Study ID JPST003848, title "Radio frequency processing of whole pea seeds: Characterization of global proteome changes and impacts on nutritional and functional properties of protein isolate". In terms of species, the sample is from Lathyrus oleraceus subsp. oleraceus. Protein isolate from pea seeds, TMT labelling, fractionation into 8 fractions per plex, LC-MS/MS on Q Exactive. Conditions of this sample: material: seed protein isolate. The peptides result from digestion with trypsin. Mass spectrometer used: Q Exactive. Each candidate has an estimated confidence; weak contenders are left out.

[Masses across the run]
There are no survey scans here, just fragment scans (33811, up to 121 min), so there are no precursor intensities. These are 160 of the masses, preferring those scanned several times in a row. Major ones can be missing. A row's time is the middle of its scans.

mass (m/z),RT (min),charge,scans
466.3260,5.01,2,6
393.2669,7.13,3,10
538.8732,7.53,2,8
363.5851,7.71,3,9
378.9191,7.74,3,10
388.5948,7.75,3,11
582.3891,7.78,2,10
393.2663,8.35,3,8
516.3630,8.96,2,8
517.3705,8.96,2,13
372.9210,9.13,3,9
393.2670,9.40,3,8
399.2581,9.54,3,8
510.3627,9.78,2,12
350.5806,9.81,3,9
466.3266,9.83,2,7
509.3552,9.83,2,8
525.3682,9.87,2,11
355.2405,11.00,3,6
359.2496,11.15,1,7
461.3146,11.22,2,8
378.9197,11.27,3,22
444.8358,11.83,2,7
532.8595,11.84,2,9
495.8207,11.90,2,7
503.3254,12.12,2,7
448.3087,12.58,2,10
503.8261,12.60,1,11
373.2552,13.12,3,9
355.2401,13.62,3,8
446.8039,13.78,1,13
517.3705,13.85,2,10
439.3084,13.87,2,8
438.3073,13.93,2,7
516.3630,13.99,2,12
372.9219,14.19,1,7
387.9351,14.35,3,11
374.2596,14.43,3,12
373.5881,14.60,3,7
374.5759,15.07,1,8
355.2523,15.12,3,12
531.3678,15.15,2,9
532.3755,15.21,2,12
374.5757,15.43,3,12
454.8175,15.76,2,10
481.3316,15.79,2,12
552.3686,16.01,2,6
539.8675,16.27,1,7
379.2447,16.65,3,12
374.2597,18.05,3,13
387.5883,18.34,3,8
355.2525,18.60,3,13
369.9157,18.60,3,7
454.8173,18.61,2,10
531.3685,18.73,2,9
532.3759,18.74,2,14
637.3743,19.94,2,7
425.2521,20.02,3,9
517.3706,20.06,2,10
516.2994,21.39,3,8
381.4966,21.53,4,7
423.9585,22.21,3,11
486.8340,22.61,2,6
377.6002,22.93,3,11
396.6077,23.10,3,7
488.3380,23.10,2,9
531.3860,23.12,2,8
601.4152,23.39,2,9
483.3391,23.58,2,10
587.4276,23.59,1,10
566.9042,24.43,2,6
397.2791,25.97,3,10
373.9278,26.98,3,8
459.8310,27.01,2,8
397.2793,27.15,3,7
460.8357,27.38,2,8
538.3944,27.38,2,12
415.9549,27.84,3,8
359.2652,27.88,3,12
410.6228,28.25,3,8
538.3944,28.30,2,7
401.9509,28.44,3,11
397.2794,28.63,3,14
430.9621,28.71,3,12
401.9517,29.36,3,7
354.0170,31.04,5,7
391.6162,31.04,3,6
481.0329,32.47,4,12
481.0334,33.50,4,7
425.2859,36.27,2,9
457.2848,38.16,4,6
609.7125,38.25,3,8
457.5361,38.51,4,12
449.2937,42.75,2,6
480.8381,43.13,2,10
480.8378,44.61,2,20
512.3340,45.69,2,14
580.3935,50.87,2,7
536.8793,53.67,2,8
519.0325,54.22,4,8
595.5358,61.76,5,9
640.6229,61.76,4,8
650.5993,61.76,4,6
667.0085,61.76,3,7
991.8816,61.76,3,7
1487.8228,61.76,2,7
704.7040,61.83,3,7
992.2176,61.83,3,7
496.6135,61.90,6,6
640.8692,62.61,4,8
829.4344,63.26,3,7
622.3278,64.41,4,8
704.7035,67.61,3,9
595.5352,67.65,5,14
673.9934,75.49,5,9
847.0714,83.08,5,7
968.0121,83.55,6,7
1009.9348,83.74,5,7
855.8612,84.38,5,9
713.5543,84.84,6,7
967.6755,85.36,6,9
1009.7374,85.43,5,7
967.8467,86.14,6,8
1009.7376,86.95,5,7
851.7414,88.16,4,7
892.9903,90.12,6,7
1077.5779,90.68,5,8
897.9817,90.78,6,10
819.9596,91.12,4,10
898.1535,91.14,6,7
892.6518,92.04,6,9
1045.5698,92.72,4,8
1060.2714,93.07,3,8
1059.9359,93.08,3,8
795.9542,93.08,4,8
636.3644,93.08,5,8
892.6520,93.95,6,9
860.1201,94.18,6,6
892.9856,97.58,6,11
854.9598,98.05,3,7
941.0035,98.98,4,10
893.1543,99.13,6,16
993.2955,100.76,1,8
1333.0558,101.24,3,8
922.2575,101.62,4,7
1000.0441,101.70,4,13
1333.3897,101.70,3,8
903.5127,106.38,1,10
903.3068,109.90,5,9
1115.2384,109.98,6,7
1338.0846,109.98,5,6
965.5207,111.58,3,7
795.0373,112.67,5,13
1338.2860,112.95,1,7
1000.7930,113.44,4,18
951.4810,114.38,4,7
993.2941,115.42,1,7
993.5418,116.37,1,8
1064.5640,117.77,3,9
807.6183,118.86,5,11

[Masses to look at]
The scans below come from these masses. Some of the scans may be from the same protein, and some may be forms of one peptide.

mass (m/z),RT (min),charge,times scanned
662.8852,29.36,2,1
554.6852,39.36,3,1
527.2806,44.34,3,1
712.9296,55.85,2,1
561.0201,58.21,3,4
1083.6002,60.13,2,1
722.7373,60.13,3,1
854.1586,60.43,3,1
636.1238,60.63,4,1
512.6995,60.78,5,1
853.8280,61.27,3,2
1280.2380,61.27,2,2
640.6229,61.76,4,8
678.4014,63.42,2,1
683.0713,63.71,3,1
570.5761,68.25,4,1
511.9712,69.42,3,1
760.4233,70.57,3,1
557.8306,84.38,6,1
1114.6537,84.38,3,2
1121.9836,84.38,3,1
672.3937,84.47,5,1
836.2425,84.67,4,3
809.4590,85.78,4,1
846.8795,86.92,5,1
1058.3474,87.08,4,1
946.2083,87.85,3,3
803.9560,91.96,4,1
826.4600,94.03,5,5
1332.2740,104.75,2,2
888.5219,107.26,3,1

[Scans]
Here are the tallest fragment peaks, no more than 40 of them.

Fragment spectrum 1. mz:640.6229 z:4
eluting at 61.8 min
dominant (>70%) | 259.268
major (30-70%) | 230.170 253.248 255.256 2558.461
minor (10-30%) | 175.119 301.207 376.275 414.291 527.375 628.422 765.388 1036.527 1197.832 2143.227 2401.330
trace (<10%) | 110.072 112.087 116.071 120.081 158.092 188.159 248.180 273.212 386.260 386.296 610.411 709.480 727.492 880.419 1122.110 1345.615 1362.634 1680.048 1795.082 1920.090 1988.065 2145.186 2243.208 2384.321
Peaks accounted for: y(1) = 175.119; y(6) = 765.388; y(7) = 880.419; y(11) = 1362.634; b(1) = 301.207; b(2) = 414.291; b(3) = 527.375; b(4) = 628.422; b(5) = 727.492; b(7) = 1197.832; b(11) = 1680.048; b(12) = 1795.082; b(15) = 2143.227; y(1)-17 = 158.092; y(11)-17 = 1345.615; b(4)-18 = 610.411; b(5)-18 = 709.480; a(1) = 273.212; a(2) = 386.296; imm R-17 = 112.087; imm F = 120.081; intact tag = 230.170
Candidate: [TMT6plex]-AILTVLK[TMT6plex]PNDRDSFNLER
Assignment confidence: 0.99
From: Cupin type-1 domain-containing protein (KIW84_050650, A0A9D5AEW2)

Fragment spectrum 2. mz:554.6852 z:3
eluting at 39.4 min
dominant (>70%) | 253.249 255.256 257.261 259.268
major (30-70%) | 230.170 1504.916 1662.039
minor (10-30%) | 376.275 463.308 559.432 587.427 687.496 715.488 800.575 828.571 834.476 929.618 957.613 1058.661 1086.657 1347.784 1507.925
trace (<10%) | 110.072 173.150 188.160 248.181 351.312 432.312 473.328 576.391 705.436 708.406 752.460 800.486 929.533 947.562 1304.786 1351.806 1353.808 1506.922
Peaks accounted for: y(1) = 376.275; y(2) = 463.308; y(3) = 576.391; y(4) = 705.436; y(5) = 834.476; y(6) = 947.562; b(1) = 587.427; b(2) = 715.488; b(3) = 828.571; b(4) = 957.613; b(5) = 1086.657; a(1) = 559.432; a(2) = 687.496; a(3) = 800.575; a(4) = 929.618; a(5) = 1058.661; precursor = 1662.039; intact tag = 230.170
Candidate: [TMT6plex]-K[TMT6plex]QIEELSK[TMT6plex]
Assignment confidence: 0.99
From: Cupin type-1 domain-containing protein (KIW84_050650, A0A9D5AEW2)

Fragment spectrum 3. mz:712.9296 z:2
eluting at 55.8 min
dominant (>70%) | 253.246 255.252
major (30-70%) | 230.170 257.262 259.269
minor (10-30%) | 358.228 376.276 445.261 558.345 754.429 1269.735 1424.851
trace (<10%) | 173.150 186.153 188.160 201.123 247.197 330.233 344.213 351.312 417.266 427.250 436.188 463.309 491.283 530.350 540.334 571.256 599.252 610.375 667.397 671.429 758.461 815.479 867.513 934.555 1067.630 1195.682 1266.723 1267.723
Peaks accounted for: y(1) = 376.276; y(2) = 463.309; y(3) = 610.375; y(4) = 667.397; y(5) = 754.429; y(6) = 867.513; y(8) = 1067.630; b(1) = 358.228; b(2) = 445.261; b(3) = 558.345; b(4) = 671.429; b(5) = 758.461; b(6) = 815.479; b(2)-18 = 427.250; b(3)-18 = 540.334; a(1) = 330.233; a(2) = 417.266; a(3) = 530.350; precursor = 1424.851; intact tag = 230.170
Candidate: [TMT6plex]-QSILSGFSK[TMT6plex]
Assignment confidence: 0.99
From: Cupin type-1 domain-containing protein (KIW84_050650, A0A9D5AEW2)

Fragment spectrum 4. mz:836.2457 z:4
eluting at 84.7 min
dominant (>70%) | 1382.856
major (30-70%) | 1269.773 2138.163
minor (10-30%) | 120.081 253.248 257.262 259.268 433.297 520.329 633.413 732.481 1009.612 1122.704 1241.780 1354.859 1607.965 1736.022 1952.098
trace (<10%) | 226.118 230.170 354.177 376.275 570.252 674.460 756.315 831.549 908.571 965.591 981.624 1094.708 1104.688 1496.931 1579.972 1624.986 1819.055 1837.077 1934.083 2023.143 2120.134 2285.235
Peaks accounted for: y(1) = 376.275; y(2) = 433.297; y(3) = 520.329; y(4) = 633.413; y(5) = 732.481; y(6) = 831.549; b(2) = 674.460; b(4) = 908.571; b(5) = 1009.612; b(6) = 1122.704; b(7) = 1269.773; b(8) = 1382.856; b(10) = 1607.965; b(11) = 1736.022; b(12) = 1837.077; b(13) = 1952.098; b(14) = 2023.143; b(15) = 2138.163; b(16) = 2285.235; b(6)-18 = 1104.688; b(12)-18 = 1819.055; b(13)-18 = 1934.083; a(5) = 981.624; a(6) = 1094.708; a(7) = 1241.780; a(8) = 1354.859; a(10) = 1579.972; int(PQ) = 226.118; int(PQQ) = 354.177; int(PQQTD) = 570.252; imm F = 120.081; intact tag = 230.170
Candidate: [TMT6plex]-SK[TMT6plex]PHTIFLPQQTDADFILVVLSGK[TMT6plex]
Assignment confidence: 0.99
From: Cupin type-1 domain-containing protein (KIW84_050650, A0A9D5AEW2)

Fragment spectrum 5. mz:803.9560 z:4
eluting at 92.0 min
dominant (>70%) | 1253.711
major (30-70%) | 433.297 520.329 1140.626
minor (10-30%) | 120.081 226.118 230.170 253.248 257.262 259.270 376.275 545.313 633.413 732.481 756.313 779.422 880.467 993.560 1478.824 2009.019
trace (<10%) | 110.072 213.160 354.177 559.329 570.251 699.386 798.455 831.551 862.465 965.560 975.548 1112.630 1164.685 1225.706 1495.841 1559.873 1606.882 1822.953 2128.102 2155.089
Against scan 4, this peptide measures about 129.16 Da lighter. Recurring here: scan 4's y(1), y(2), y(3), y(4), y(5) and y(6). Moved by the same mass: scan 4's b(2) to 545.313, b(4) to 779.422, b(5) to 880.467, b(6) to 993.560, b(7) to 1140.626.
Peaks accounted for: y(1) = 376.275; y(2) = 433.297; y(3) = 520.329; y(4) = 633.413; y(5) = 732.481; y(6) = 831.551; b(2) = 545.313; b(4) = 779.422; b(5) = 880.467; b(6) = 993.560; b(7) = 1140.626; b(8) = 1253.711; b(10) = 1478.824; b(11) = 1606.882; b(13) = 1822.953; b(15) = 2009.019; b(5)-18 = 862.465; b(6)-18 = 975.548; a(6) = 965.560; a(7) = 1112.630; a(8) = 1225.706; int(LV) = 213.160; int(PQ) = 226.118; int(PQQ) = 354.177; int(PQQTD) = 570.251; imm H = 110.072; imm F = 120.081; intact tag = 230.170
Candidate: [TMT6plex]-SK[Succinyl]PHTIFLPQQTDADFILVVLSGK[TMT6plex]
Assignment confidence: 0.90
From: Cupin type-1 domain-containing protein (KIW84_050650, A0A9D5AEW2)

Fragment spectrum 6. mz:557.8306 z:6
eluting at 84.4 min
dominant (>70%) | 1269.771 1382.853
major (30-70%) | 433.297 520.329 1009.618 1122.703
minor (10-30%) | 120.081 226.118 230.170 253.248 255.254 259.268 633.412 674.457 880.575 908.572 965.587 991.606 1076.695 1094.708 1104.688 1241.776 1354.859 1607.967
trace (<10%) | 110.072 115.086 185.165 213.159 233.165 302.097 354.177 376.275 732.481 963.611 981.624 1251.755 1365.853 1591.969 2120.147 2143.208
Same neutral mass as scan 4, at another charge and at about the same time. Recurring here: scan 4's b(7), b(8), b(10), y(1), y(2), y(3), y(4) and y(5).
Peaks accounted for: y(1) = 376.275; y(2) = 433.297; y(3) = 520.329; y(4) = 633.412; y(5) = 732.481; b(2) = 674.457; b(4) = 908.572; b(5) = 1009.618; b(6) = 1122.703; b(7) = 1269.771; b(8) = 1382.853; b(10) = 1607.967; b(5)-18 = 991.606; b(6)-18 = 1104.688; b(7)-18 = 1251.755; b(15)-18 = 2120.147; a(4) = 880.575; a(5) = 981.624; a(6) = 1094.708; a(7) = 1241.776; a(8) = 1354.859; int(LV-28) = 185.165; int(LV) = 213.159; int(PQ) = 226.118; int(DAD) = 302.097; int(PQQ) = 354.177; imm H = 110.072; imm F = 120.081; intact tag = 230.170
Candidate: [TMT6plex]-SK[TMT6plex]PHTIFLPQQTDADFILVVLSGK[TMT6plex]
Assignment confidence: 0.99
From: Cupin type-1 domain-containing protein (KIW84_050650, A0A9D5AEW2)

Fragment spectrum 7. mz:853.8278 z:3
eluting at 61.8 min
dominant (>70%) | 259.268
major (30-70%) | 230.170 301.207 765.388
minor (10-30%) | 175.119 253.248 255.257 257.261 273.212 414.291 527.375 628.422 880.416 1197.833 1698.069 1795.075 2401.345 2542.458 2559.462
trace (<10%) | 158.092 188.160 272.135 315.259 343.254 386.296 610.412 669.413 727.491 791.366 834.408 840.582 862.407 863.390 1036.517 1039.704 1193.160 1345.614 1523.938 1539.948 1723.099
The same neutral mass as scan 1, in a different charge state and at about the same time. Shared peaks include scan 1's b(3), b(4), b(5), b(7), b(12), y(1), y(6) and y(7).
Peaks accounted for: y(1) = 175.119; y(6) = 765.388; y(7) = 880.416; y(8) = 1036.517; b(1) = 301.207; b(2) = 414.291; b(3) = 527.375; b(4) = 628.422; b(5) = 727.491; b(6) = 840.582; b(7) = 1197.833; b(12) = 1795.075; y(1)-17 = 158.092; y(7)-18 = 862.407; y(7)-17 = 863.390; y(11)-17 = 1345.614; b(4)-18 = 610.412; a(1) = 273.212; a(2) = 386.296; precursor = 2559.462; int(DR) = 272.135; intact tag = 230.170
Candidate: [TMT6plex]-AILTVLK[TMT6plex]PNDRDSFNLER
Assignment confidence: 0.99
From: Cupin type-1 domain-containing protein (KIW84_050650, A0A9D5AEW2)

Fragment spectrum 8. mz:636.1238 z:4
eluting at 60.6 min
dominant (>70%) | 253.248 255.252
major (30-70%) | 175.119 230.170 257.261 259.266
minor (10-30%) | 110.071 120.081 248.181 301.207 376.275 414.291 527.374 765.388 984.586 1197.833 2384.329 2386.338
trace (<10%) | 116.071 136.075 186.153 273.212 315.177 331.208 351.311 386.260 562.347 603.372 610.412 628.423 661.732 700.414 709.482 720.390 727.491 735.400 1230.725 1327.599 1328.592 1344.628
Peaks accounted for: y(1) = 175.119; y(6) = 765.388; y(11) = 1344.628; b(1) = 301.207; b(2) = 414.291; b(3) = 527.374; b(4) = 628.423; b(5) = 727.491; b(7) = 1197.833; y(11)-17 = 1327.599; b(4)-18 = 610.412; b(5)-18 = 709.482; a(1) = 273.212; imm F = 120.081; intact tag = 230.170; y(11)-17 13C = 1328.592
Candidate: [TMT6plex]-AILTVLK[TMT6plex]PN[Ammonia-loss]DRNSFNIER
Assignment confidence: 0.10
Lower-ranked matches: [TMT6plex]-AILTVLK[TMT6plex]PN[Ammonia-loss]DRNSFNLER, probability 0.10; [TMT6plex]-AILTVLK[TMT6plex]PNDRN[Ammonia-loss]SFNIER, probability 0.10
From: a variant or close relative of Cupin type-1 domain-containing protein (KIW84_050650, A0A9D5AEW2), if the peptide is right

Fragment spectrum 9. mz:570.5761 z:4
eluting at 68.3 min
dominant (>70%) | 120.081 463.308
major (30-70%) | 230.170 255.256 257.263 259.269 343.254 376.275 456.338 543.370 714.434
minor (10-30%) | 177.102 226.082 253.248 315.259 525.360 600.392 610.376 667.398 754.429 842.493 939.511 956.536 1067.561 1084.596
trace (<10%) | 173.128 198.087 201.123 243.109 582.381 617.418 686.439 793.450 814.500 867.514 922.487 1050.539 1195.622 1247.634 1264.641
Relative to scan 3, the neutral mass is about 854.43 Da heavier. Recurring here: that scan's y(1), y(2), y(3), y(4), y(5) and y(6).
Peaks accounted for: y(1) = 376.275; y(2) = 463.308; y(3) = 610.376; y(4) = 667.398; y(5) = 754.429; y(6) = 867.514; b(1) = 343.254; b(2) = 456.338; b(3) = 543.370; b(4) = 600.392; b(5) = 714.434; b(6) = 842.493; b(7) = 956.536; b(8) = 1084.596; b(3)-18 = 525.360; b(4)-18 = 582.381; b(7)-17 = 939.511; b(8)-17 = 1067.561; b(9)-17 = 1195.622; a(1) = 315.259; a(5) = 686.439; a(6) = 814.500; int(LS-28) = 173.128; int(LS) = 201.123; int(NQ) = 243.109; imm F = 120.081; intact tag = 230.170
Candidate: [TMT6plex]-LLSGNQNQQSILSGFSK[TMT6plex]
Assignment confidence: 0.99
From: Cupin type-1 domain-containing protein (KIW84_050650, A0A9D5AEW2)

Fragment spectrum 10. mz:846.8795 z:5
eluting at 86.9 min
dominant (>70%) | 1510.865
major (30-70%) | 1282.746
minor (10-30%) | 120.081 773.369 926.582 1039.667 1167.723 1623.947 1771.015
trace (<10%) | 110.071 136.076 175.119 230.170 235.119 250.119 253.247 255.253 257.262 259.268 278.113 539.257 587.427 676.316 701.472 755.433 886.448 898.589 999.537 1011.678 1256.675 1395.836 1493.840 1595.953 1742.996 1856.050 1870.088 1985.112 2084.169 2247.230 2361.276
Peaks accounted for: y(1) = 175.119; y(4) = 539.257; y(5) = 676.316; y(6) = 773.369; y(7) = 886.448; y(8) = 999.537; y(11) = 1256.675; y(14) = 1856.050; y(15) = 1985.112; y(16) = 2084.169; y(17) = 2247.230; y(18) = 2361.276; b(1) = 587.427; b(2) = 701.472; b(4) = 926.582; b(5) = 1039.667; b(6) = 1167.723; b(7) = 1282.746; b(8) = 1395.836; b(9) = 1510.865; b(10) = 1623.947; b(11) = 1771.015; b(12) = 1870.088; b(9)-17 = 1493.840; a(4) = 898.589; a(5) = 1011.678; a(10) = 1595.953; int(PH) = 235.119; int(NY-28) = 250.119; int(NY) = 278.113; imm H = 110.071; imm F = 120.081; imm Y = 136.076; intact tag = 230.170
Candidate: [TMT6plex]-K[TMT6plex]NPQLQDLDIFVNYVEIK[TMT6plex]EGSLLLPHYNSR
Assignment confidence: 0.99
From: Cupin type-1 domain-containing protein (KIW84_050650, A0A9D5AEW2)

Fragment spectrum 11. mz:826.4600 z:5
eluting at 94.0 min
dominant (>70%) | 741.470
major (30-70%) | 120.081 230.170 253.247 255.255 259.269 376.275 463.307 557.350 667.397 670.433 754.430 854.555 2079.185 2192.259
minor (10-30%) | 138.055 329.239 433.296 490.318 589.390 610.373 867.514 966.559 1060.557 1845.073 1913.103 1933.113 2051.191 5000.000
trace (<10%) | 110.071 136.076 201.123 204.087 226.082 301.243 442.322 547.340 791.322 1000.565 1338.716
Peaks accounted for: y(1) = 376.275; y(2) = 463.307; y(3) = 610.373; y(4) = 667.397; y(5) = 754.430; y(6) = 867.514; b(1) = 329.239; b(2) = 442.322; b(3) = 557.350; b(4) = 670.433; b(5) = 741.470; b(6) = 854.555; b(15) = 1845.073; b(16)(2+) = 966.559; b(17) = 2079.185; b(18) = 2192.259; a(1) = 301.243; a(17) = 2051.191; int(LS) = 201.123; imm F = 120.081; intact tag = 230.170
Candidate: [TMT6plex]-VLDLAIPVN[Deamidated]RPGQIQSFLLSGNQNQQSILSGFSK[TMT6plex]
Assignment confidence: 0.40
Lower-ranked matches: [TMT6plex]-VLDLAIPVNRPGQIQ[Deamidated]SFLLSGNQNQQSILSGFSK[TMT6plex], probability 0.15; [TMT6plex]-VLDLAIPVNRPGQ[Deamidated]IQSFLLSGNQNQQSILSGFSK[TMT6plex], probability 0.15; [TMT6plex]-VLDLAIPVNRPGQ[Deamidated]LQSFLLSGNQNQQSILSGFSK[TMT6plex], probability 0.15
From: Cupin type-1 domain-containing protein (KIW84_050650, A0A9D5AEW2)

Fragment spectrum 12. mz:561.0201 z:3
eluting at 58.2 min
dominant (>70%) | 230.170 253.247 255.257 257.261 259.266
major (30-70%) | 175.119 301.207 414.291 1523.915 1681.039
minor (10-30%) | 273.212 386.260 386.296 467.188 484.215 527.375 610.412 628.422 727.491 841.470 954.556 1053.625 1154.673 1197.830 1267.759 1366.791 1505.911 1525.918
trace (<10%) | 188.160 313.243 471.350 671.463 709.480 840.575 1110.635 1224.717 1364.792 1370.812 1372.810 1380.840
Against scan 7, this peptide measures about 878.42 Da lighter. Shared peaks include that scan's b(1), b(2), b(3), b(4), b(5), b(6), b(7) and y(1).
Peaks accounted for: y(1) = 175.119; y(4) = 484.215; y(5) = 841.470; y(6) = 954.556; y(7) = 1053.625; y(8) = 1154.673; y(9) = 1267.759; y(10) = 1380.840; b(1) = 301.207; b(2) = 414.291; b(3) = 527.375; b(4) = 628.422; b(5) = 727.491; b(6) = 840.575; b(7) = 1197.830; y(4)-17 = 467.188; b(4)-18 = 610.412; b(5)-18 = 709.480; a(1) = 273.212; a(2) = 386.296; precursor = 1681.039; int(TVLK[TMT6plex]) = 671.463; intact tag = 230.170
Candidate: [TMT6plex]-AILTVLK[TMT6plex]PN[Ammonia-loss]DR
Assignment confidence: 0.70
From: Cupin type-1 domain-containing protein (KIW84_050650, A0A9D5AEW2), if the peptide is right

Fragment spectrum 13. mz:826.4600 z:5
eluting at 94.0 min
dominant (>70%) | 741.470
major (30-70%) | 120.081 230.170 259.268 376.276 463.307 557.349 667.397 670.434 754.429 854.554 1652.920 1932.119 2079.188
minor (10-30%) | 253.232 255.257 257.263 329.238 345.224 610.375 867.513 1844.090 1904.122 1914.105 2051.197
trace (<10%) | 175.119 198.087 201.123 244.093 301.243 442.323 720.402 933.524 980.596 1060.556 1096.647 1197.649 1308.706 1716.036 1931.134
Peaks accounted for: y(1) = 376.276; y(2) = 463.307; y(3) = 610.375; y(4) = 667.397; y(5) = 754.429; y(6) = 867.513; y(7) = 980.596; b(1) = 329.238; b(2) = 442.323; b(3) = 557.349; b(4) = 670.434; b(5) = 741.470; b(6) = 854.554; b(14) = 1716.036; b(15) = 1844.090; b(16) = 1931.134; b(16)-17 = 1914.105; a(1) = 301.243; int(LS) = 201.123; int(QN[Deamidated]) = 244.093; imm F = 120.081; intact tag = 230.170
Candidate: [TMT6plex]-VLDLAIPVNRPGQIQSFLLSGNQN[Deamidated]QQSILSGFSK[TMT6plex]
Assignment confidence: 0.15
Lower-ranked matches: [TMT6plex]-VLDLAIPVNRPGQIQSFLLSGN[Deamidated]QNQQSILSGFSK[TMT6plex], probability 0.15; [TMT6plex]-VLDLAIPVNRPGQIQ[Deamidated]SFLLSGNQNQQSILSGFSK[TMT6plex], probability 0.10; [TMT6plex]-VLDLAIPVNRPGQLQ[Deamidated]SFLLSGNQNQQSILSGFSK[TMT6plex], probability 0.10
From: Cupin type-1 domain-containing protein (KIW84_050650, A0A9D5AEW2), if the peptide is right

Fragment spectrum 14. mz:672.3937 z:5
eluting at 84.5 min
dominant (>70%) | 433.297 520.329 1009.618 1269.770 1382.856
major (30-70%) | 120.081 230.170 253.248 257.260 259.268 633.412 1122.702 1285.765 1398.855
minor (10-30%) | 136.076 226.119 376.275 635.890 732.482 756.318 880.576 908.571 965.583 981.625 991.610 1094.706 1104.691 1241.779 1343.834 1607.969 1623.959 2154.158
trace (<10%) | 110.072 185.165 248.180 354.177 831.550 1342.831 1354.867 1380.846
Compared with scan 4, this peptide measures about 15.98 Da heavier. The peaks in common include that scan's b(7), b(8), y(1), y(2), y(3), y(4), y(5) and y(6). Shifted by that mass: scan 4's b(10) to 1623.959, b(15) to 2154.158.
Peaks accounted for: y(1) = 376.275; y(2) = 433.297; y(3) = 520.329; y(4) = 633.412; y(5) = 732.482; y(6) = 831.550; b(4) = 908.571; b(5) = 1009.618; b(6) = 1122.702; b(7) = 1269.770; b(8) = 1382.856; b(10) = 1623.959; b(15) = 2154.158; b(5)-18 = 991.610; b(6)-18 = 1104.691; a(4) = 880.576; a(5) = 981.625; a(6) = 1094.706; a(7) = 1241.779; a(8) = 1354.867; imm H = 110.072; imm F = 120.081; intact tag = 230.170
Candidate: [TMT6plex]-SK[TMT6plex]PHTIFLP[Oxidation]QQTDADFILVVLSGK[TMT6plex]
Assignment confidence: 0.65
From: Cupin type-1 domain-containing protein (KIW84_050650, A0A9D5AEW2), if the peptide is right

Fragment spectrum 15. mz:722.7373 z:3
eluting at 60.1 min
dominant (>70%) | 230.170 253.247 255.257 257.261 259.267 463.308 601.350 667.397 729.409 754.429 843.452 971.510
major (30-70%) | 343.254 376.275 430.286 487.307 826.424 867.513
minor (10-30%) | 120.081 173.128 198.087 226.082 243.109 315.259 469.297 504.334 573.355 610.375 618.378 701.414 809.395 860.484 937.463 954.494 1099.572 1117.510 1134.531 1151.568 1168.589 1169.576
Compared with scan 9, this peptide measures about 113.09 Da lighter. Shared peaks include scan 9's b(1), y(1), y(2), y(3), y(4), y(5) and y(6). Shifted by that mass: scan 9's b(3) to 430.286 (b(2) here), b(4) to 487.307 (b(3) here), b(5) to 601.350 (b(4) here), b(6) to 729.409 (b(5) here), b(7) to 843.452 (b(6) here).
Peaks accounted for: y(1) = 376.275; y(2) = 463.308; y(3) = 610.375; y(4) = 667.397; y(5) = 754.429; y(6) = 867.513; b(1) = 343.254; b(2) = 430.286; b(3) = 487.307; b(4) = 601.350; b(5) = 729.409; b(6) = 843.452; b(7) = 971.510; b(8) = 1099.572; b(3)-18 = 469.297; b(6)-17 = 826.424; b(9)-18 = 1168.589; b(9)-17 = 1169.576; a(1) = 315.259; a(4) = 573.355; a(5) = 701.414; int(NQ) = 243.109; imm F = 120.081; intact tag = 230.170
Candidate: [TMT6plex]-LSGNQNQQSILSGFSK[TMT6plex]
Assignment confidence: 0.99
From: Cupin type-1 domain-containing protein (KIW84_050650, A0A9D5AEW2)

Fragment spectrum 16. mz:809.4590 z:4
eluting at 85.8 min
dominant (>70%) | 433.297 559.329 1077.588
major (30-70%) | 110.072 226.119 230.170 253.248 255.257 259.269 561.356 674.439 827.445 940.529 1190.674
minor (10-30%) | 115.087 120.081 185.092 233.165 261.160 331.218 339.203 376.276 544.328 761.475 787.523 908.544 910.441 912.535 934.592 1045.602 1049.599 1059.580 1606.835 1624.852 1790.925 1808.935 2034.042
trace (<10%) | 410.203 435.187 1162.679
Peaks accounted for: no assignments
Candidate: no confident match

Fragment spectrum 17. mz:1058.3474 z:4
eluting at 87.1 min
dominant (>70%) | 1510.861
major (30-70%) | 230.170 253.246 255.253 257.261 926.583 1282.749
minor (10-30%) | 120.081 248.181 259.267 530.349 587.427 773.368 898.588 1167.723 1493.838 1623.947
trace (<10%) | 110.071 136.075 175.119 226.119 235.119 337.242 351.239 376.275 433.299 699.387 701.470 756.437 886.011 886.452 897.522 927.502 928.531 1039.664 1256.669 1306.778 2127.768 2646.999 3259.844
The same neutral mass as scan 10, at another charge and at about the same time. Recurring here: that scan's b(6), b(7), b(9), b(10), y(1), y(6), y(7) and y(11).
Peaks accounted for: y(1) = 175.119; y(6) = 773.368; y(7) = 886.452; y(11) = 1256.669; y(14)(2+) = 928.531; b(1) = 587.427; b(2) = 701.470; b(2)(2+) = 351.239; b(4) = 926.583; b(5) = 1039.664; b(6) = 1167.723; b(7) = 1282.749; b(9) = 1510.861; b(10) = 1623.947; b(11)(2+) = 886.011; b(9)-17 = 1493.838; a(4) = 898.588; int(PQ) = 226.119; int(PH) = 235.119; imm H = 110.071; imm F = 120.081; imm Y = 136.075; intact tag = 230.170
Candidate: [TMT6plex]-K[TMT6plex]NPQLQDLDIFVNYVEIK[TMT6plex]EGSLLLPHYNSR
Assignment confidence: 0.90
From: Cupin type-1 domain-containing protein (KIW84_050650, A0A9D5AEW2)

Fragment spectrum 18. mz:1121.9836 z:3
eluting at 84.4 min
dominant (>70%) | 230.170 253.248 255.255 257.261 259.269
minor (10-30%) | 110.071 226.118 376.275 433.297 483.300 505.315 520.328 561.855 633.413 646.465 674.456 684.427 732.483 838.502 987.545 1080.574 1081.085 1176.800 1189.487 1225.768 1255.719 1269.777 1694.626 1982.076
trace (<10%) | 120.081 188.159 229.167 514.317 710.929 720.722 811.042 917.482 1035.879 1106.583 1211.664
Relative to scan 4, the neutral mass is about 21.98 Da heavier. Shared peaks include that scan's b(2), b(7), y(1), y(2), y(3), y(4) and y(5).
Peaks accounted for: y(1) = 376.275; y(2) = 433.297; y(3) = 520.328; y(4) = 633.413; y(5) = 732.483; y(16) = 1982.076; b(2) = 674.456; b(5)(2+) = 505.315; b(6)(2+) = 561.855; b(7) = 1269.777; b(13)(2+) = 987.545; b(15)(2+) = 1080.574; a(2) = 646.465; imm H = 110.071; imm F = 120.081; intact tag = 230.170
Candidate: [TMT6plex]-SK[TMT6plex]PHTIFLPQQTDADFILVVLSGK[TMT6plex] with a sodium ion in place of a proton (+21.982 Da); the site is not settled
Assignment confidence: 0.90
From: Cupin type-1 domain-containing protein (KIW84_050650, A0A9D5AEW2)

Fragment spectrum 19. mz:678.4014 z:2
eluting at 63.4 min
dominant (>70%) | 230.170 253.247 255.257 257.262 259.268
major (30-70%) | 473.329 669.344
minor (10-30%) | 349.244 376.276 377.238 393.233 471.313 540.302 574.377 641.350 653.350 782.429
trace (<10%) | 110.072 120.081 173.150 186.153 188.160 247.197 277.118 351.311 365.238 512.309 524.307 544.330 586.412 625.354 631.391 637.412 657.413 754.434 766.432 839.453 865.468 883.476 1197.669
Peaks accounted for: no assignments
Candidate: unassigned

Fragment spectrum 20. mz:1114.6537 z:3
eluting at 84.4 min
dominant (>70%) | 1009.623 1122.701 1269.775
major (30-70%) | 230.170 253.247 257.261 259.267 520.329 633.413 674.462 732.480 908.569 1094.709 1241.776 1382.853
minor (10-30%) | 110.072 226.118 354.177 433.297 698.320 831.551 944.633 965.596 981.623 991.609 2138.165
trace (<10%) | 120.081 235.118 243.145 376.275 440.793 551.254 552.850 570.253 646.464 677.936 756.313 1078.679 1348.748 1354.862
Same neutral mass as scan 6, in a different charge state and at about the same time. Shared peaks include that scan's b(6), b(7), b(8), y(1), y(2), y(3), y(4) and y(5).
Peaks accounted for: y(1) = 376.275; y(2) = 433.297; y(3) = 520.329; y(4) = 633.413; y(5) = 732.480; y(6) = 831.551; y(7) = 944.633; b(2) = 674.462; b(4) = 908.569; b(5) = 1009.623; b(6) = 1122.701; b(7) = 1269.775; b(8) = 1382.853; b(15) = 2138.165; b(5)-18 = 991.609; b(6)-18(2+) = 552.850; a(2) = 646.464; a(5) = 981.623; a(6) = 1094.709; a(7) = 1241.776; a(8) = 1354.862; int(PQ) = 226.118; int(PH) = 235.118; int(PQQ) = 354.177; int(PQQTD) = 570.253; imm H = 110.072; imm F = 120.081; intact tag = 230.170
Candidate: [TMT6plex]-SK[TMT6plex]PHTIFLPQQTDADFILVVLSGK[TMT6plex]
Assignment confidence: 0.99
From: Cupin type-1 domain-containing protein (KIW84_050650, A0A9D5AEW2)

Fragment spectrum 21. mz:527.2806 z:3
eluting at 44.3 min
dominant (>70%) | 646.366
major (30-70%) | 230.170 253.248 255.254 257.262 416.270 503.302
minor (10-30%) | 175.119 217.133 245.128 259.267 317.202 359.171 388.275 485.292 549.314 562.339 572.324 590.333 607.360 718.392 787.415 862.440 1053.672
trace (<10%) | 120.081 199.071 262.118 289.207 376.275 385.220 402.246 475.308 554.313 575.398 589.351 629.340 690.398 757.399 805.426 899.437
Peaks accounted for: y(1) = 175.119; y(3) = 402.246; y(4) = 549.314; y(5) = 646.366; y(7) = 862.440; b(1) = 317.202; b(2) = 416.270; b(3) = 503.302; b(4) = 590.333; b(5) = 718.392; b(6) = 805.426; y(3)-17 = 385.220; y(5)-17 = 629.340; y(6)-18 = 757.399; b(3)-18 = 485.292; b(4)-18 = 572.324; b(6)-18 = 787.415; a(1) = 289.207; a(2) = 388.275; a(3) = 475.308; a(4) = 562.339; a(5) = 690.398; int(PF-28) = 217.133; int(PF) = 245.128; int(FN) = 262.118; int(PFN) = 359.171; imm F = 120.081; intact tag = 230.170
Candidate: [TMT6plex]-SVSSQSEPFNLR
Assignment confidence: 0.99
From: a variant or close relative of Cupin type-1 domain-containing protein (KIW84_050650, A0A9D5AEW2)

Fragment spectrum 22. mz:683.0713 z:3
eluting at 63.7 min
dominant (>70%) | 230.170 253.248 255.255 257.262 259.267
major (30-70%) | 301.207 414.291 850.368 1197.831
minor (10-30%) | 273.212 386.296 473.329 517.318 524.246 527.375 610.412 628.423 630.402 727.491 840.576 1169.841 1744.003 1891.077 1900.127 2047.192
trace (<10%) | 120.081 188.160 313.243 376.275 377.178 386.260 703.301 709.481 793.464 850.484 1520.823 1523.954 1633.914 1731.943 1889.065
Against scan 7, this peptide measures about 512.27 Da lighter. Recurring here: scan 7's b(1), b(2), b(3), b(4), b(5), b(6) and b(7). Moved by the same mass: scan 7's y(8) to 524.246 (y(4) here).
Peaks accounted for: y(4) = 524.246; y(7) = 850.368; y(11) = 1520.823; y(12) = 1633.914; b(1) = 301.207; b(2) = 414.291; b(3) = 527.375; b(4) = 628.423; b(5) = 727.491; b(6) = 840.576; b(7) = 1197.831; b(10) = 1523.954; b(4)-18 = 610.412; b(5)-18 = 709.481; a(1) = 273.212; a(2) = 386.296; a(7) = 1169.841; precursor = 2047.192; imm F = 120.081; intact tag = 230.170
Candidate: [TMT6plex]-AILTVLK[TMT6plex]PNDRDSF
Assignment confidence: 0.99
From: Cupin type-1 domain-containing protein (KIW84_050650, A0A9D5AEW2)

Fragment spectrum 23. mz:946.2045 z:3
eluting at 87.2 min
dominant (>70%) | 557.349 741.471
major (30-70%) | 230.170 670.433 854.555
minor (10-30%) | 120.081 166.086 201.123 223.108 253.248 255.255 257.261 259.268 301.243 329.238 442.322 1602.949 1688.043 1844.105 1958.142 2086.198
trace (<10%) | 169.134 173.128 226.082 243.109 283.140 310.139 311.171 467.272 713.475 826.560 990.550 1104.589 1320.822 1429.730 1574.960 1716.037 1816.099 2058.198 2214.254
Peaks accounted for: y(1) = 166.086; y(2) = 223.108; y(3) = 310.139; b(1) = 329.238; b(2) = 442.322; b(3) = 557.349; b(4) = 670.433; b(5) = 741.471; b(6) = 854.555; b(10) = 1320.822; b(13) = 1602.949; b(14) = 1716.037; b(15) = 1844.105; b(16) = 1958.142; b(17) = 2086.198; b(18) = 2214.254; a(1) = 301.243; a(5) = 713.475; a(6) = 826.560; a(13) = 1574.960; a(14) = 1688.043; a(15) = 1816.099; a(17) = 2058.198; int(SI-28) = 173.128; int(SI) = 201.123; int(QN) = 243.109; int(PGQ) = 283.140; int(PVN) = 311.171; int(PVNR) = 467.272; imm F = 120.081; intact tag = 230.170
Candidate: [TMT6plex]-VLDLAIPVNRPGQIQNQQSILSGF
Assignment confidence: 0.99
From: a variant or close relative of Cupin type-1 domain-containing protein (KIW84_050650, A0A9D5AEW2)

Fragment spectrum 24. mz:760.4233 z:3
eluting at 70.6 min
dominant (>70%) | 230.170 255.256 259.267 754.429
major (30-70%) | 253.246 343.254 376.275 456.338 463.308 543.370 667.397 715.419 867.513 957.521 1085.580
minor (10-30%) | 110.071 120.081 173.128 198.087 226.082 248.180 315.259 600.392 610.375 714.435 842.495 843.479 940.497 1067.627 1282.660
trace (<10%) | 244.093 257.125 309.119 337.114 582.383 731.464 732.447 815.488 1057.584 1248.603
The same neutral mass as scan 9, at another charge, but 2 min later. Recurring here: that scan's b(5), b(6), y(1), y(2), y(3), y(4), y(5) and y(6).
Peaks accounted for: y(1) = 376.275; y(2) = 463.308; y(3) = 610.375; y(4) = 667.397; y(5) = 754.429; y(6) = 867.513; y(8) = 1067.627; b(1) = 343.254; b(2) = 456.338; b(3) = 543.370; b(4) = 600.392; b(5) = 714.435; b(6) = 842.495; b(4)-18 = 582.383; b(10)-17 = 1282.660; a(1) = 315.259; int(QQ) = 257.125; imm F = 120.081; intact tag = 230.170
Candidate: [TMT6plex]-LLSGNQNQQSILSGFSK[TMT6plex]
Assignment confidence: 0.90
From: Cupin type-1 domain-containing protein (KIW84_050650, A0A9D5AEW2)

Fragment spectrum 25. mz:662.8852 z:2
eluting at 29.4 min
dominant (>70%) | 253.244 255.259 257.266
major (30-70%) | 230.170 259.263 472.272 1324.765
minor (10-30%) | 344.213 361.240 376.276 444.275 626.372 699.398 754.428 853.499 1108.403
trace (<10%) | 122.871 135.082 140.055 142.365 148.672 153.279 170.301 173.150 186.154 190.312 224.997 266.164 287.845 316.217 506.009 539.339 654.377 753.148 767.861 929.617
Peaks accounted for: y(1) = 376.276; y(2) = 539.339; y(3) = 626.372; y(4) = 754.428; y(5) = 853.499; b(1) = 344.213; b(2) = 472.272; b(4) = 699.398; a(1) = 316.217; a(2) = 444.275; precursor-17(2+) = 654.377; precursor = 1324.765; intact tag = 230.170
Candidate: [TMT6plex]-NQVQSYK[TMT6plex]
Assignment confidence: 0.99
From: a variant or close relative of Cupin type-1 domain-containing protein (KIW84_050650, A0A9D5AEW2)

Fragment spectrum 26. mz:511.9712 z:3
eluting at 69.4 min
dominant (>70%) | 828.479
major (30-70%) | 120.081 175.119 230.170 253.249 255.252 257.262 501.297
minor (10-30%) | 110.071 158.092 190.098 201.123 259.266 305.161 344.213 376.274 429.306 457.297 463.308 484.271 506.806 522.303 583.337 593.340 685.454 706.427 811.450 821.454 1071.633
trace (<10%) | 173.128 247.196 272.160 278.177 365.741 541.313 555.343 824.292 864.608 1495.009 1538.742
Peaks accounted for: y(1) = 175.119; y(4) = 522.303; y(5) = 593.340; y(6) = 706.427; y(7) = 821.454; b(2) = 501.297; b(5) = 828.479; b(7)(2+) = 506.806; y(1)-17 = 158.092; y(2)-17 = 305.161; b(2)-17 = 484.271; b(3)-17 = 583.337; b(5)-17 = 811.450; b(8)-18(2+) = 541.313; int(SI-28) = 173.128; int(SI) = 201.123; int(IAS) = 272.160; imm F = 120.081; intact tag = 230.170
Candidate: [TMT6plex]-RDVLDIASIFR
Assignment confidence: 0.99
From: ACT domain-containing protein (KIW84_071645, A0A9D4ZTD7)

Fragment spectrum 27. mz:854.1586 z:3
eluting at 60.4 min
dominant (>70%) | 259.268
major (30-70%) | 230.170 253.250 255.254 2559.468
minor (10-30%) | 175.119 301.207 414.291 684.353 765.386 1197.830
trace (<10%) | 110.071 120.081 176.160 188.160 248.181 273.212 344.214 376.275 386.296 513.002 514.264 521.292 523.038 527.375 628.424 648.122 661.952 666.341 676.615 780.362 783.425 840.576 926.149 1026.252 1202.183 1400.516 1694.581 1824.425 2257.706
Peaks accounted for: y(1) = 175.119; y(6) = 765.386; b(1) = 301.207; b(2) = 414.291; b(3) = 527.375; b(4) = 628.424; b(6) = 840.576; b(7) = 1197.830; y(4)-17 = 514.264; a(1) = 273.212; a(2) = 386.296; precursor = 2559.468; imm F = 120.081; intact tag = 230.170
Candidate: [TMT6plex]-AILTVLK[TMT6plex]PNDRDSFNLER isolated at M+1
Assignment confidence: 0.50
Lower-ranked matches: [TMT6plex]-AILTVLK[TMT6plex]PNDRN[Deamidated]SFNIER isolated at M+1, probability 0.20; [TMT6plex]-AILTVLK[TMT6plex]PDDRNSFNLER isolated at M+1, probability 0.10
From: Cupin type-1 domain-containing protein (KIW84_050650, A0A9D5AEW2), if the peptide is right

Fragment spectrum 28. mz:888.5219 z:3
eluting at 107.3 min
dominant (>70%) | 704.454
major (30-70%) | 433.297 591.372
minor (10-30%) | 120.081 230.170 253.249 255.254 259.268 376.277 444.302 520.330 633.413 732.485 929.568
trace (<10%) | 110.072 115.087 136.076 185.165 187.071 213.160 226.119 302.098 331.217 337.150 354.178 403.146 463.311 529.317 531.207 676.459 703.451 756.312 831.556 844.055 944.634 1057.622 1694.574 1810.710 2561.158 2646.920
Against scan 20, this peptide measures about 678.40 Da lighter. Shared peaks include that scan's y(1), y(2), y(3), y(4), y(5), y(6) and y(7). Moved by the same mass: scan 20's b(6) to 444.302 (b(2) here), b(7) to 591.372 (b(3) here), b(8) to 704.454 (b(4) here).
Peaks accounted for: y(1) = 376.277; y(2) = 433.297; y(3) = 520.330; y(4) = 633.413; y(5) = 732.485; y(6) = 831.556; y(7) = 944.634; b(1) = 331.217; b(2) = 444.302; b(3) = 591.372; b(4) = 704.454; b(6) = 929.568; b(7) = 1057.622; a(4) = 676.459; int(LV-28) = 185.165; int(DA) = 187.071; int(LV) = 213.160; int(PQ) = 226.119; int(DAD) = 302.098; int(PQQ) = 354.178; int(TDAD) = 403.146; imm F = 120.081; intact tag = 230.170
Candidate: [TMT6plex]-TIFLPQQTDADFILVVLSGK[TMT6plex]
Assignment confidence: 0.99
From: Cupin type-1 domain-containing protein (KIW84_050650, A0A9D5AEW2)

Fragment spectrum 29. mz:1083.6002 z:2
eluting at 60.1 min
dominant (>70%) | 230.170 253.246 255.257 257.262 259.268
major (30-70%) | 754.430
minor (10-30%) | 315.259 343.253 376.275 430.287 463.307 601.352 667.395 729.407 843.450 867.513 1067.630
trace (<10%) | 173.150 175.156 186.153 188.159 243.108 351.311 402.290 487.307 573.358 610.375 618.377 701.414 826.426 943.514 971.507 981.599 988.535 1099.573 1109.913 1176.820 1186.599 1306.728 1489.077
The same neutral mass as scan 15, at another charge and at about the same time. The peaks in common include that scan's b(7), b(8), y(1), y(2), y(3), y(4), y(5) and y(6).
Peaks accounted for: y(1) = 376.275; y(2) = 463.307; y(3) = 610.375; y(4) = 667.395; y(5) = 754.430; y(6) = 867.513; y(8) = 1067.630; b(1) = 343.253; b(2) = 430.287; b(3) = 487.307; b(4) = 601.352; b(5) = 729.407; b(6) = 843.450; b(7) = 971.507; b(8) = 1099.573; b(9) = 1186.599; y(10)-17 = 1306.728; b(6)-17 = 826.426; a(1) = 315.259; a(2) = 402.290; a(4) = 573.358; a(5) = 701.414; a(7) = 943.514; intact tag = 230.170
Candidate: [TMT6plex]-LSGNQNQQSILSGFSK[TMT6plex]
Assignment confidence: 0.99
From: Cupin type-1 domain-containing protein (KIW84_050650, A0A9D5AEW2)

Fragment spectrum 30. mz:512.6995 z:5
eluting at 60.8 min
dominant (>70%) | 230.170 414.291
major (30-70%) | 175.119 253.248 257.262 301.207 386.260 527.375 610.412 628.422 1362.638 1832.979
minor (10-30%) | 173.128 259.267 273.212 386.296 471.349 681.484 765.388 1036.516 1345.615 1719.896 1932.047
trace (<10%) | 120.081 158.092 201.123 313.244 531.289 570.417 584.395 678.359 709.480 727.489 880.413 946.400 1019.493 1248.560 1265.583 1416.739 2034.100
Same neutral mass as scan 7, in a different charge state. Recurring here: scan 7's b(2), b(3), b(4), b(5), y(1), y(6), y(7) and y(8).
Peaks accounted for: y(1) = 175.119; y(4) = 531.289; y(5) = 678.359; y(6) = 765.388; y(7) = 880.413; y(8) = 1036.516; y(10) = 1265.583; y(11) = 1362.638; y(12) = 1719.896; y(13) = 1832.979; y(14) = 1932.047; b(1) = 301.207; b(2) = 414.291; b(3) = 527.375; b(4) = 628.422; b(5) = 727.489; y(1)-17 = 158.092; y(8)-17 = 1019.493; y(10)-17 = 1248.560; y(11)-17 = 1345.615; b(4)-18 = 610.412; b(5)-18 = 709.480; a(1) = 273.212; a(2) = 386.296; int(TV-28) = 173.128; int(TV) = 201.123; int(LK[TMT6plex]) = 471.349; int(VLK[TMT6plex]) = 570.417; imm F = 120.081; intact tag = 230.170
Candidate: [TMT6plex]-AILTVLK[TMT6plex]PNDRDSFNLER
Assignment confidence: 0.99
From: Cupin type-1 domain-containing protein (KIW84_050650, A0A9D5AEW2)

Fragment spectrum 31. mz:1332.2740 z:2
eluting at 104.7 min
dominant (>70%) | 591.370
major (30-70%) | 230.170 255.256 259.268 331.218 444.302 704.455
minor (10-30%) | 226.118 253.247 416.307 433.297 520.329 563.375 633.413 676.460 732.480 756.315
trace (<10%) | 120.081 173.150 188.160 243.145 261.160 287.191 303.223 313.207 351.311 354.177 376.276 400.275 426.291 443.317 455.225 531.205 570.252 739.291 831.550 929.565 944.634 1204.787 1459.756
The same neutral mass as scan 28, in a different charge state, but 3 min earlier. The peaks in common include that scan's b(6), y(1), y(2), y(3), y(4), y(5), y(6) and y(7).
Peaks accounted for: y(1) = 376.276; y(2) = 433.297; y(3) = 520.329; y(4) = 633.413; y(5) = 732.480; y(6) = 831.550; y(7) = 944.634; y(9) = 1204.787; b(1) = 331.218; b(2) = 444.302; b(3) = 591.370; b(4) = 704.455; b(6) = 929.565; b(11) = 1459.756; b(2)-18 = 426.291; a(1) = 303.223; a(2) = 416.307; a(3) = 563.375; a(4) = 676.460; int(PQ) = 226.118; int(IF) = 261.160; int(PQQ) = 354.177; int(PQQT) = 455.225; int(PQQTD) = 570.252; imm F = 120.081; intact tag = 230.170
Candidate: [TMT6plex]-TIFLPQQTDADFILVVLSGK[TMT6plex]
Assignment confidence: 0.99
From: Cupin type-1 domain-containing protein (KIW84_050650, A0A9D5AEW2)

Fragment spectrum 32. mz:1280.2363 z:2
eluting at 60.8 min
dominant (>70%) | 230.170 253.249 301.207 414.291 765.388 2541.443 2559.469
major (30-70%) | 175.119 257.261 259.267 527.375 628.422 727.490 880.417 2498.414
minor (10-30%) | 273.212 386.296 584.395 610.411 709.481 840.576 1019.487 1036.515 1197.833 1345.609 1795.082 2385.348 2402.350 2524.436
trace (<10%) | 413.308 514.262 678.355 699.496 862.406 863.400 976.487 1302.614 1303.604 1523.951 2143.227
The same neutral mass as scan 30, in a different charge state and at about the same time. The peaks in common include scan 30's b(3), b(4), b(5), y(1), y(5), y(6), y(7) and y(8).
Peaks accounted for: y(1) = 175.119; y(5) = 678.355; y(6) = 765.388; y(7) = 880.417; y(8) = 1036.515; b(1) = 301.207; b(2) = 414.291; b(3) = 527.375; b(4) = 628.422; b(5) = 727.490; b(6) = 840.576; b(7) = 1197.833; b(10) = 1523.951; b(12) = 1795.082; b(15) = 2143.227; b(17) = 2385.348; y(4)-17 = 514.262; y(7)-18 = 862.406; y(8)-17 = 1019.487; y(11)-17 = 1345.609; b(4)-18 = 610.411; b(5)-18 = 709.481; a(1) = 273.212; a(2) = 386.296; a(5) = 699.496; precursor = 2559.469; intact tag = 230.170
Candidate: [TMT6plex]-AILTVLK[TMT6plex]PNDRDSFNLER
Assignment confidence: 0.99
From: Cupin type-1 domain-containing protein (KIW84_050650, A0A9D5AEW2)

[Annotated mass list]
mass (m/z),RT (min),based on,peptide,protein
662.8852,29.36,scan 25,[TMT6plex]-NQVQSYK[TMT6plex],a variant or close relative of Cupin type-1 domain-containing protein (A0A9D5AEW2)
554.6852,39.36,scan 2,[TMT6plex]-K[TMT6plex]QIEELSK[TMT6plex],Cupin type-1 domain-containing protein (A0A9D5AEW2)
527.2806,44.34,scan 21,[TMT6plex]-SVSSQSEPFNLR,a variant or close relative of Cupin type-1 domain-containing protein (A0A9D5AEW2)
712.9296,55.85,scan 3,[TMT6plex]-QSILSGFSK[TMT6plex],Cupin type-1 domain-containing protein (A0A9D5AEW2)
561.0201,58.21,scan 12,[TMT6plex]-AILTVLK[TMT6plex]PN[Ammonia-loss]DR (uncertain),"Cupin type-1 domain-containing protein (A0A9D5AEW2), if the peptide is right"
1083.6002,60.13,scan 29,[TMT6plex]-LSGNQNQQSILSGFSK[TMT6plex],Cupin type-1 domain-containing protein (A0A9D5AEW2)
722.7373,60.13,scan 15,[TMT6plex]-LSGNQNQQSILSGFSK[TMT6plex],Cupin type-1 domain-containing protein (A0A9D5AEW2)
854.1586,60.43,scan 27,[TMT6plex]-AILTVLK[TMT6plex]PNDRDSFNLER isolated at M+1 (uncertain),"Cupin type-1 domain-containing protein (A0A9D5AEW2), if the peptide is right"
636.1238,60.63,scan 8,[TMT6plex]-AILTVLK[TMT6plex]PN[Ammonia-loss]DRNSFNIER (only a guess),"a variant or close relative of Cupin type-1 domain-containing protein (A0A9D5AEW2), if the peptide is right"
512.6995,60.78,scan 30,[TMT6plex]-AILTVLK[TMT6plex]PNDRDSFNLER,Cupin type-1 domain-containing protein (A0A9D5AEW2)
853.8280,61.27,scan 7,[TMT6plex]-AILTVLK[TMT6plex]PNDRDSFNLER,Cupin type-1 domain-containing protein (A0A9D5AEW2)
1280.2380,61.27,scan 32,[TMT6plex]-AILTVLK[TMT6plex]PNDRDSFNLER,Cupin type-1 domain-containing protein (A0A9D5AEW2)
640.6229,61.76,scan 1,[TMT6plex]-AILTVLK[TMT6plex]PNDRDSFNLER,Cupin type-1 domain-containing protein (A0A9D5AEW2)
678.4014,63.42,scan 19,unlabelled,-
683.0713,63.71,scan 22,[TMT6plex]-AILTVLK[TMT6plex]PNDRDSF,Cupin type-1 domain-containing protein (A0A9D5AEW2)
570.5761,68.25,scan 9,[TMT6plex]-LLSGNQNQQSILSGFSK[TMT6plex],Cupin type-1 domain-containing protein (A0A9D5AEW2)
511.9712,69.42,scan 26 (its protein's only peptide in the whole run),[TMT6plex]-RDVLDIASIFR,ACT domain-containing protein (A0A9D4ZTD7) (rests on one peptide)
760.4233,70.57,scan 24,[TMT6plex]-LLSGNQNQQSILSGFSK[TMT6plex],Cupin type-1 domain-containing protein (A0A9D5AEW2)
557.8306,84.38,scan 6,[TMT6plex]-SK[TMT6plex]PHTIFLPQQTDADFILVVLSGK[TMT6plex],Cupin type-1 domain-containing protein (A0A9D5AEW2)
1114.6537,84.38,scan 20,[TMT6plex]-SK[TMT6plex]PHTIFLPQQTDADFILVVLSGK[TMT6plex],Cupin type-1 domain-containing protein (A0A9D5AEW2)
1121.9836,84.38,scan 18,[TMT6plex]-SK[TMT6plex]PHTIFLPQQTDADFILVVLSGK[TMT6plex] + a sodium ion in place of a proton (+21.982 Da) (site open),Cupin type-1 domain-containing protein (A0A9D5AEW2)
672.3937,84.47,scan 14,[TMT6plex]-SK[TMT6plex]PHTIFLP[Oxidation]QQTDADFILVVLSGK[TMT6plex] (uncertain),"Cupin type-1 domain-containing protein (A0A9D5AEW2), if the peptide is right"
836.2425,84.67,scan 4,[TMT6plex]-SK[TMT6plex]PHTIFLPQQTDADFILVVLSGK[TMT6plex],Cupin type-1 domain-containing protein (A0A9D5AEW2)
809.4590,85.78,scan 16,unlabelled,-
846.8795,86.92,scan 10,[TMT6plex]-K[TMT6plex]NPQLQDLDIFVNYVEIK[TMT6plex]EGSLLLPHYNSR,Cupin type-1 domain-containing protein (A0A9D5AEW2)
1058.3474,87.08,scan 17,[TMT6plex]-K[TMT6plex]NPQLQDLDIFVNYVEIK[TMT6plex]EGSLLLPHYNSR,Cupin type-1 domain-containing protein (A0A9D5AEW2)
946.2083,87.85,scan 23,[TMT6plex]-VLDLAIPVNRPGQIQNQQSILSGF,a variant or close relative of Cupin type-1 domain-containing protein (A0A9D5AEW2)
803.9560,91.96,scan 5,[TMT6plex]-SK[Succinyl]PHTIFLPQQTDADFILVVLSGK[TMT6plex],Cupin type-1 domain-containing protein (A0A9D5AEW2)
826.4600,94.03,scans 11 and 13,[TMT6plex]-VLDLAIPVN[Deamidated]RPGQIQSFLLSGNQNQQSILSGFSK[TMT6plex] (site uncertain),Cupin type-1 domain-containing protein (A0A9D5AEW2)
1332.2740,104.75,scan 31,[TMT6plex]-TIFLPQQTDADFILVVLSGK[TMT6plex],Cupin type-1 domain-containing protein (A0A9D5AEW2)
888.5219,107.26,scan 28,[TMT6plex]-TIFLPQQTDADFILVVLSGK[TMT6plex],Cupin type-1 domain-containing protein (A0A9D5AEW2)

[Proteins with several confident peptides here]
- Scans 1, 2, 3, 4, 5, 6, 7, 9, 10, 11, 15, 17, 18, 20, 21, 22, 23, 24, 25, 28, 29, 30, 31 and 32: 13 peptides of Cupin type-1 domain-containing protein (KIW84_050650, A0A9D5AEW2) or of its close relatives. Scans 8, 12, 13, 14 and 27 may belong here too.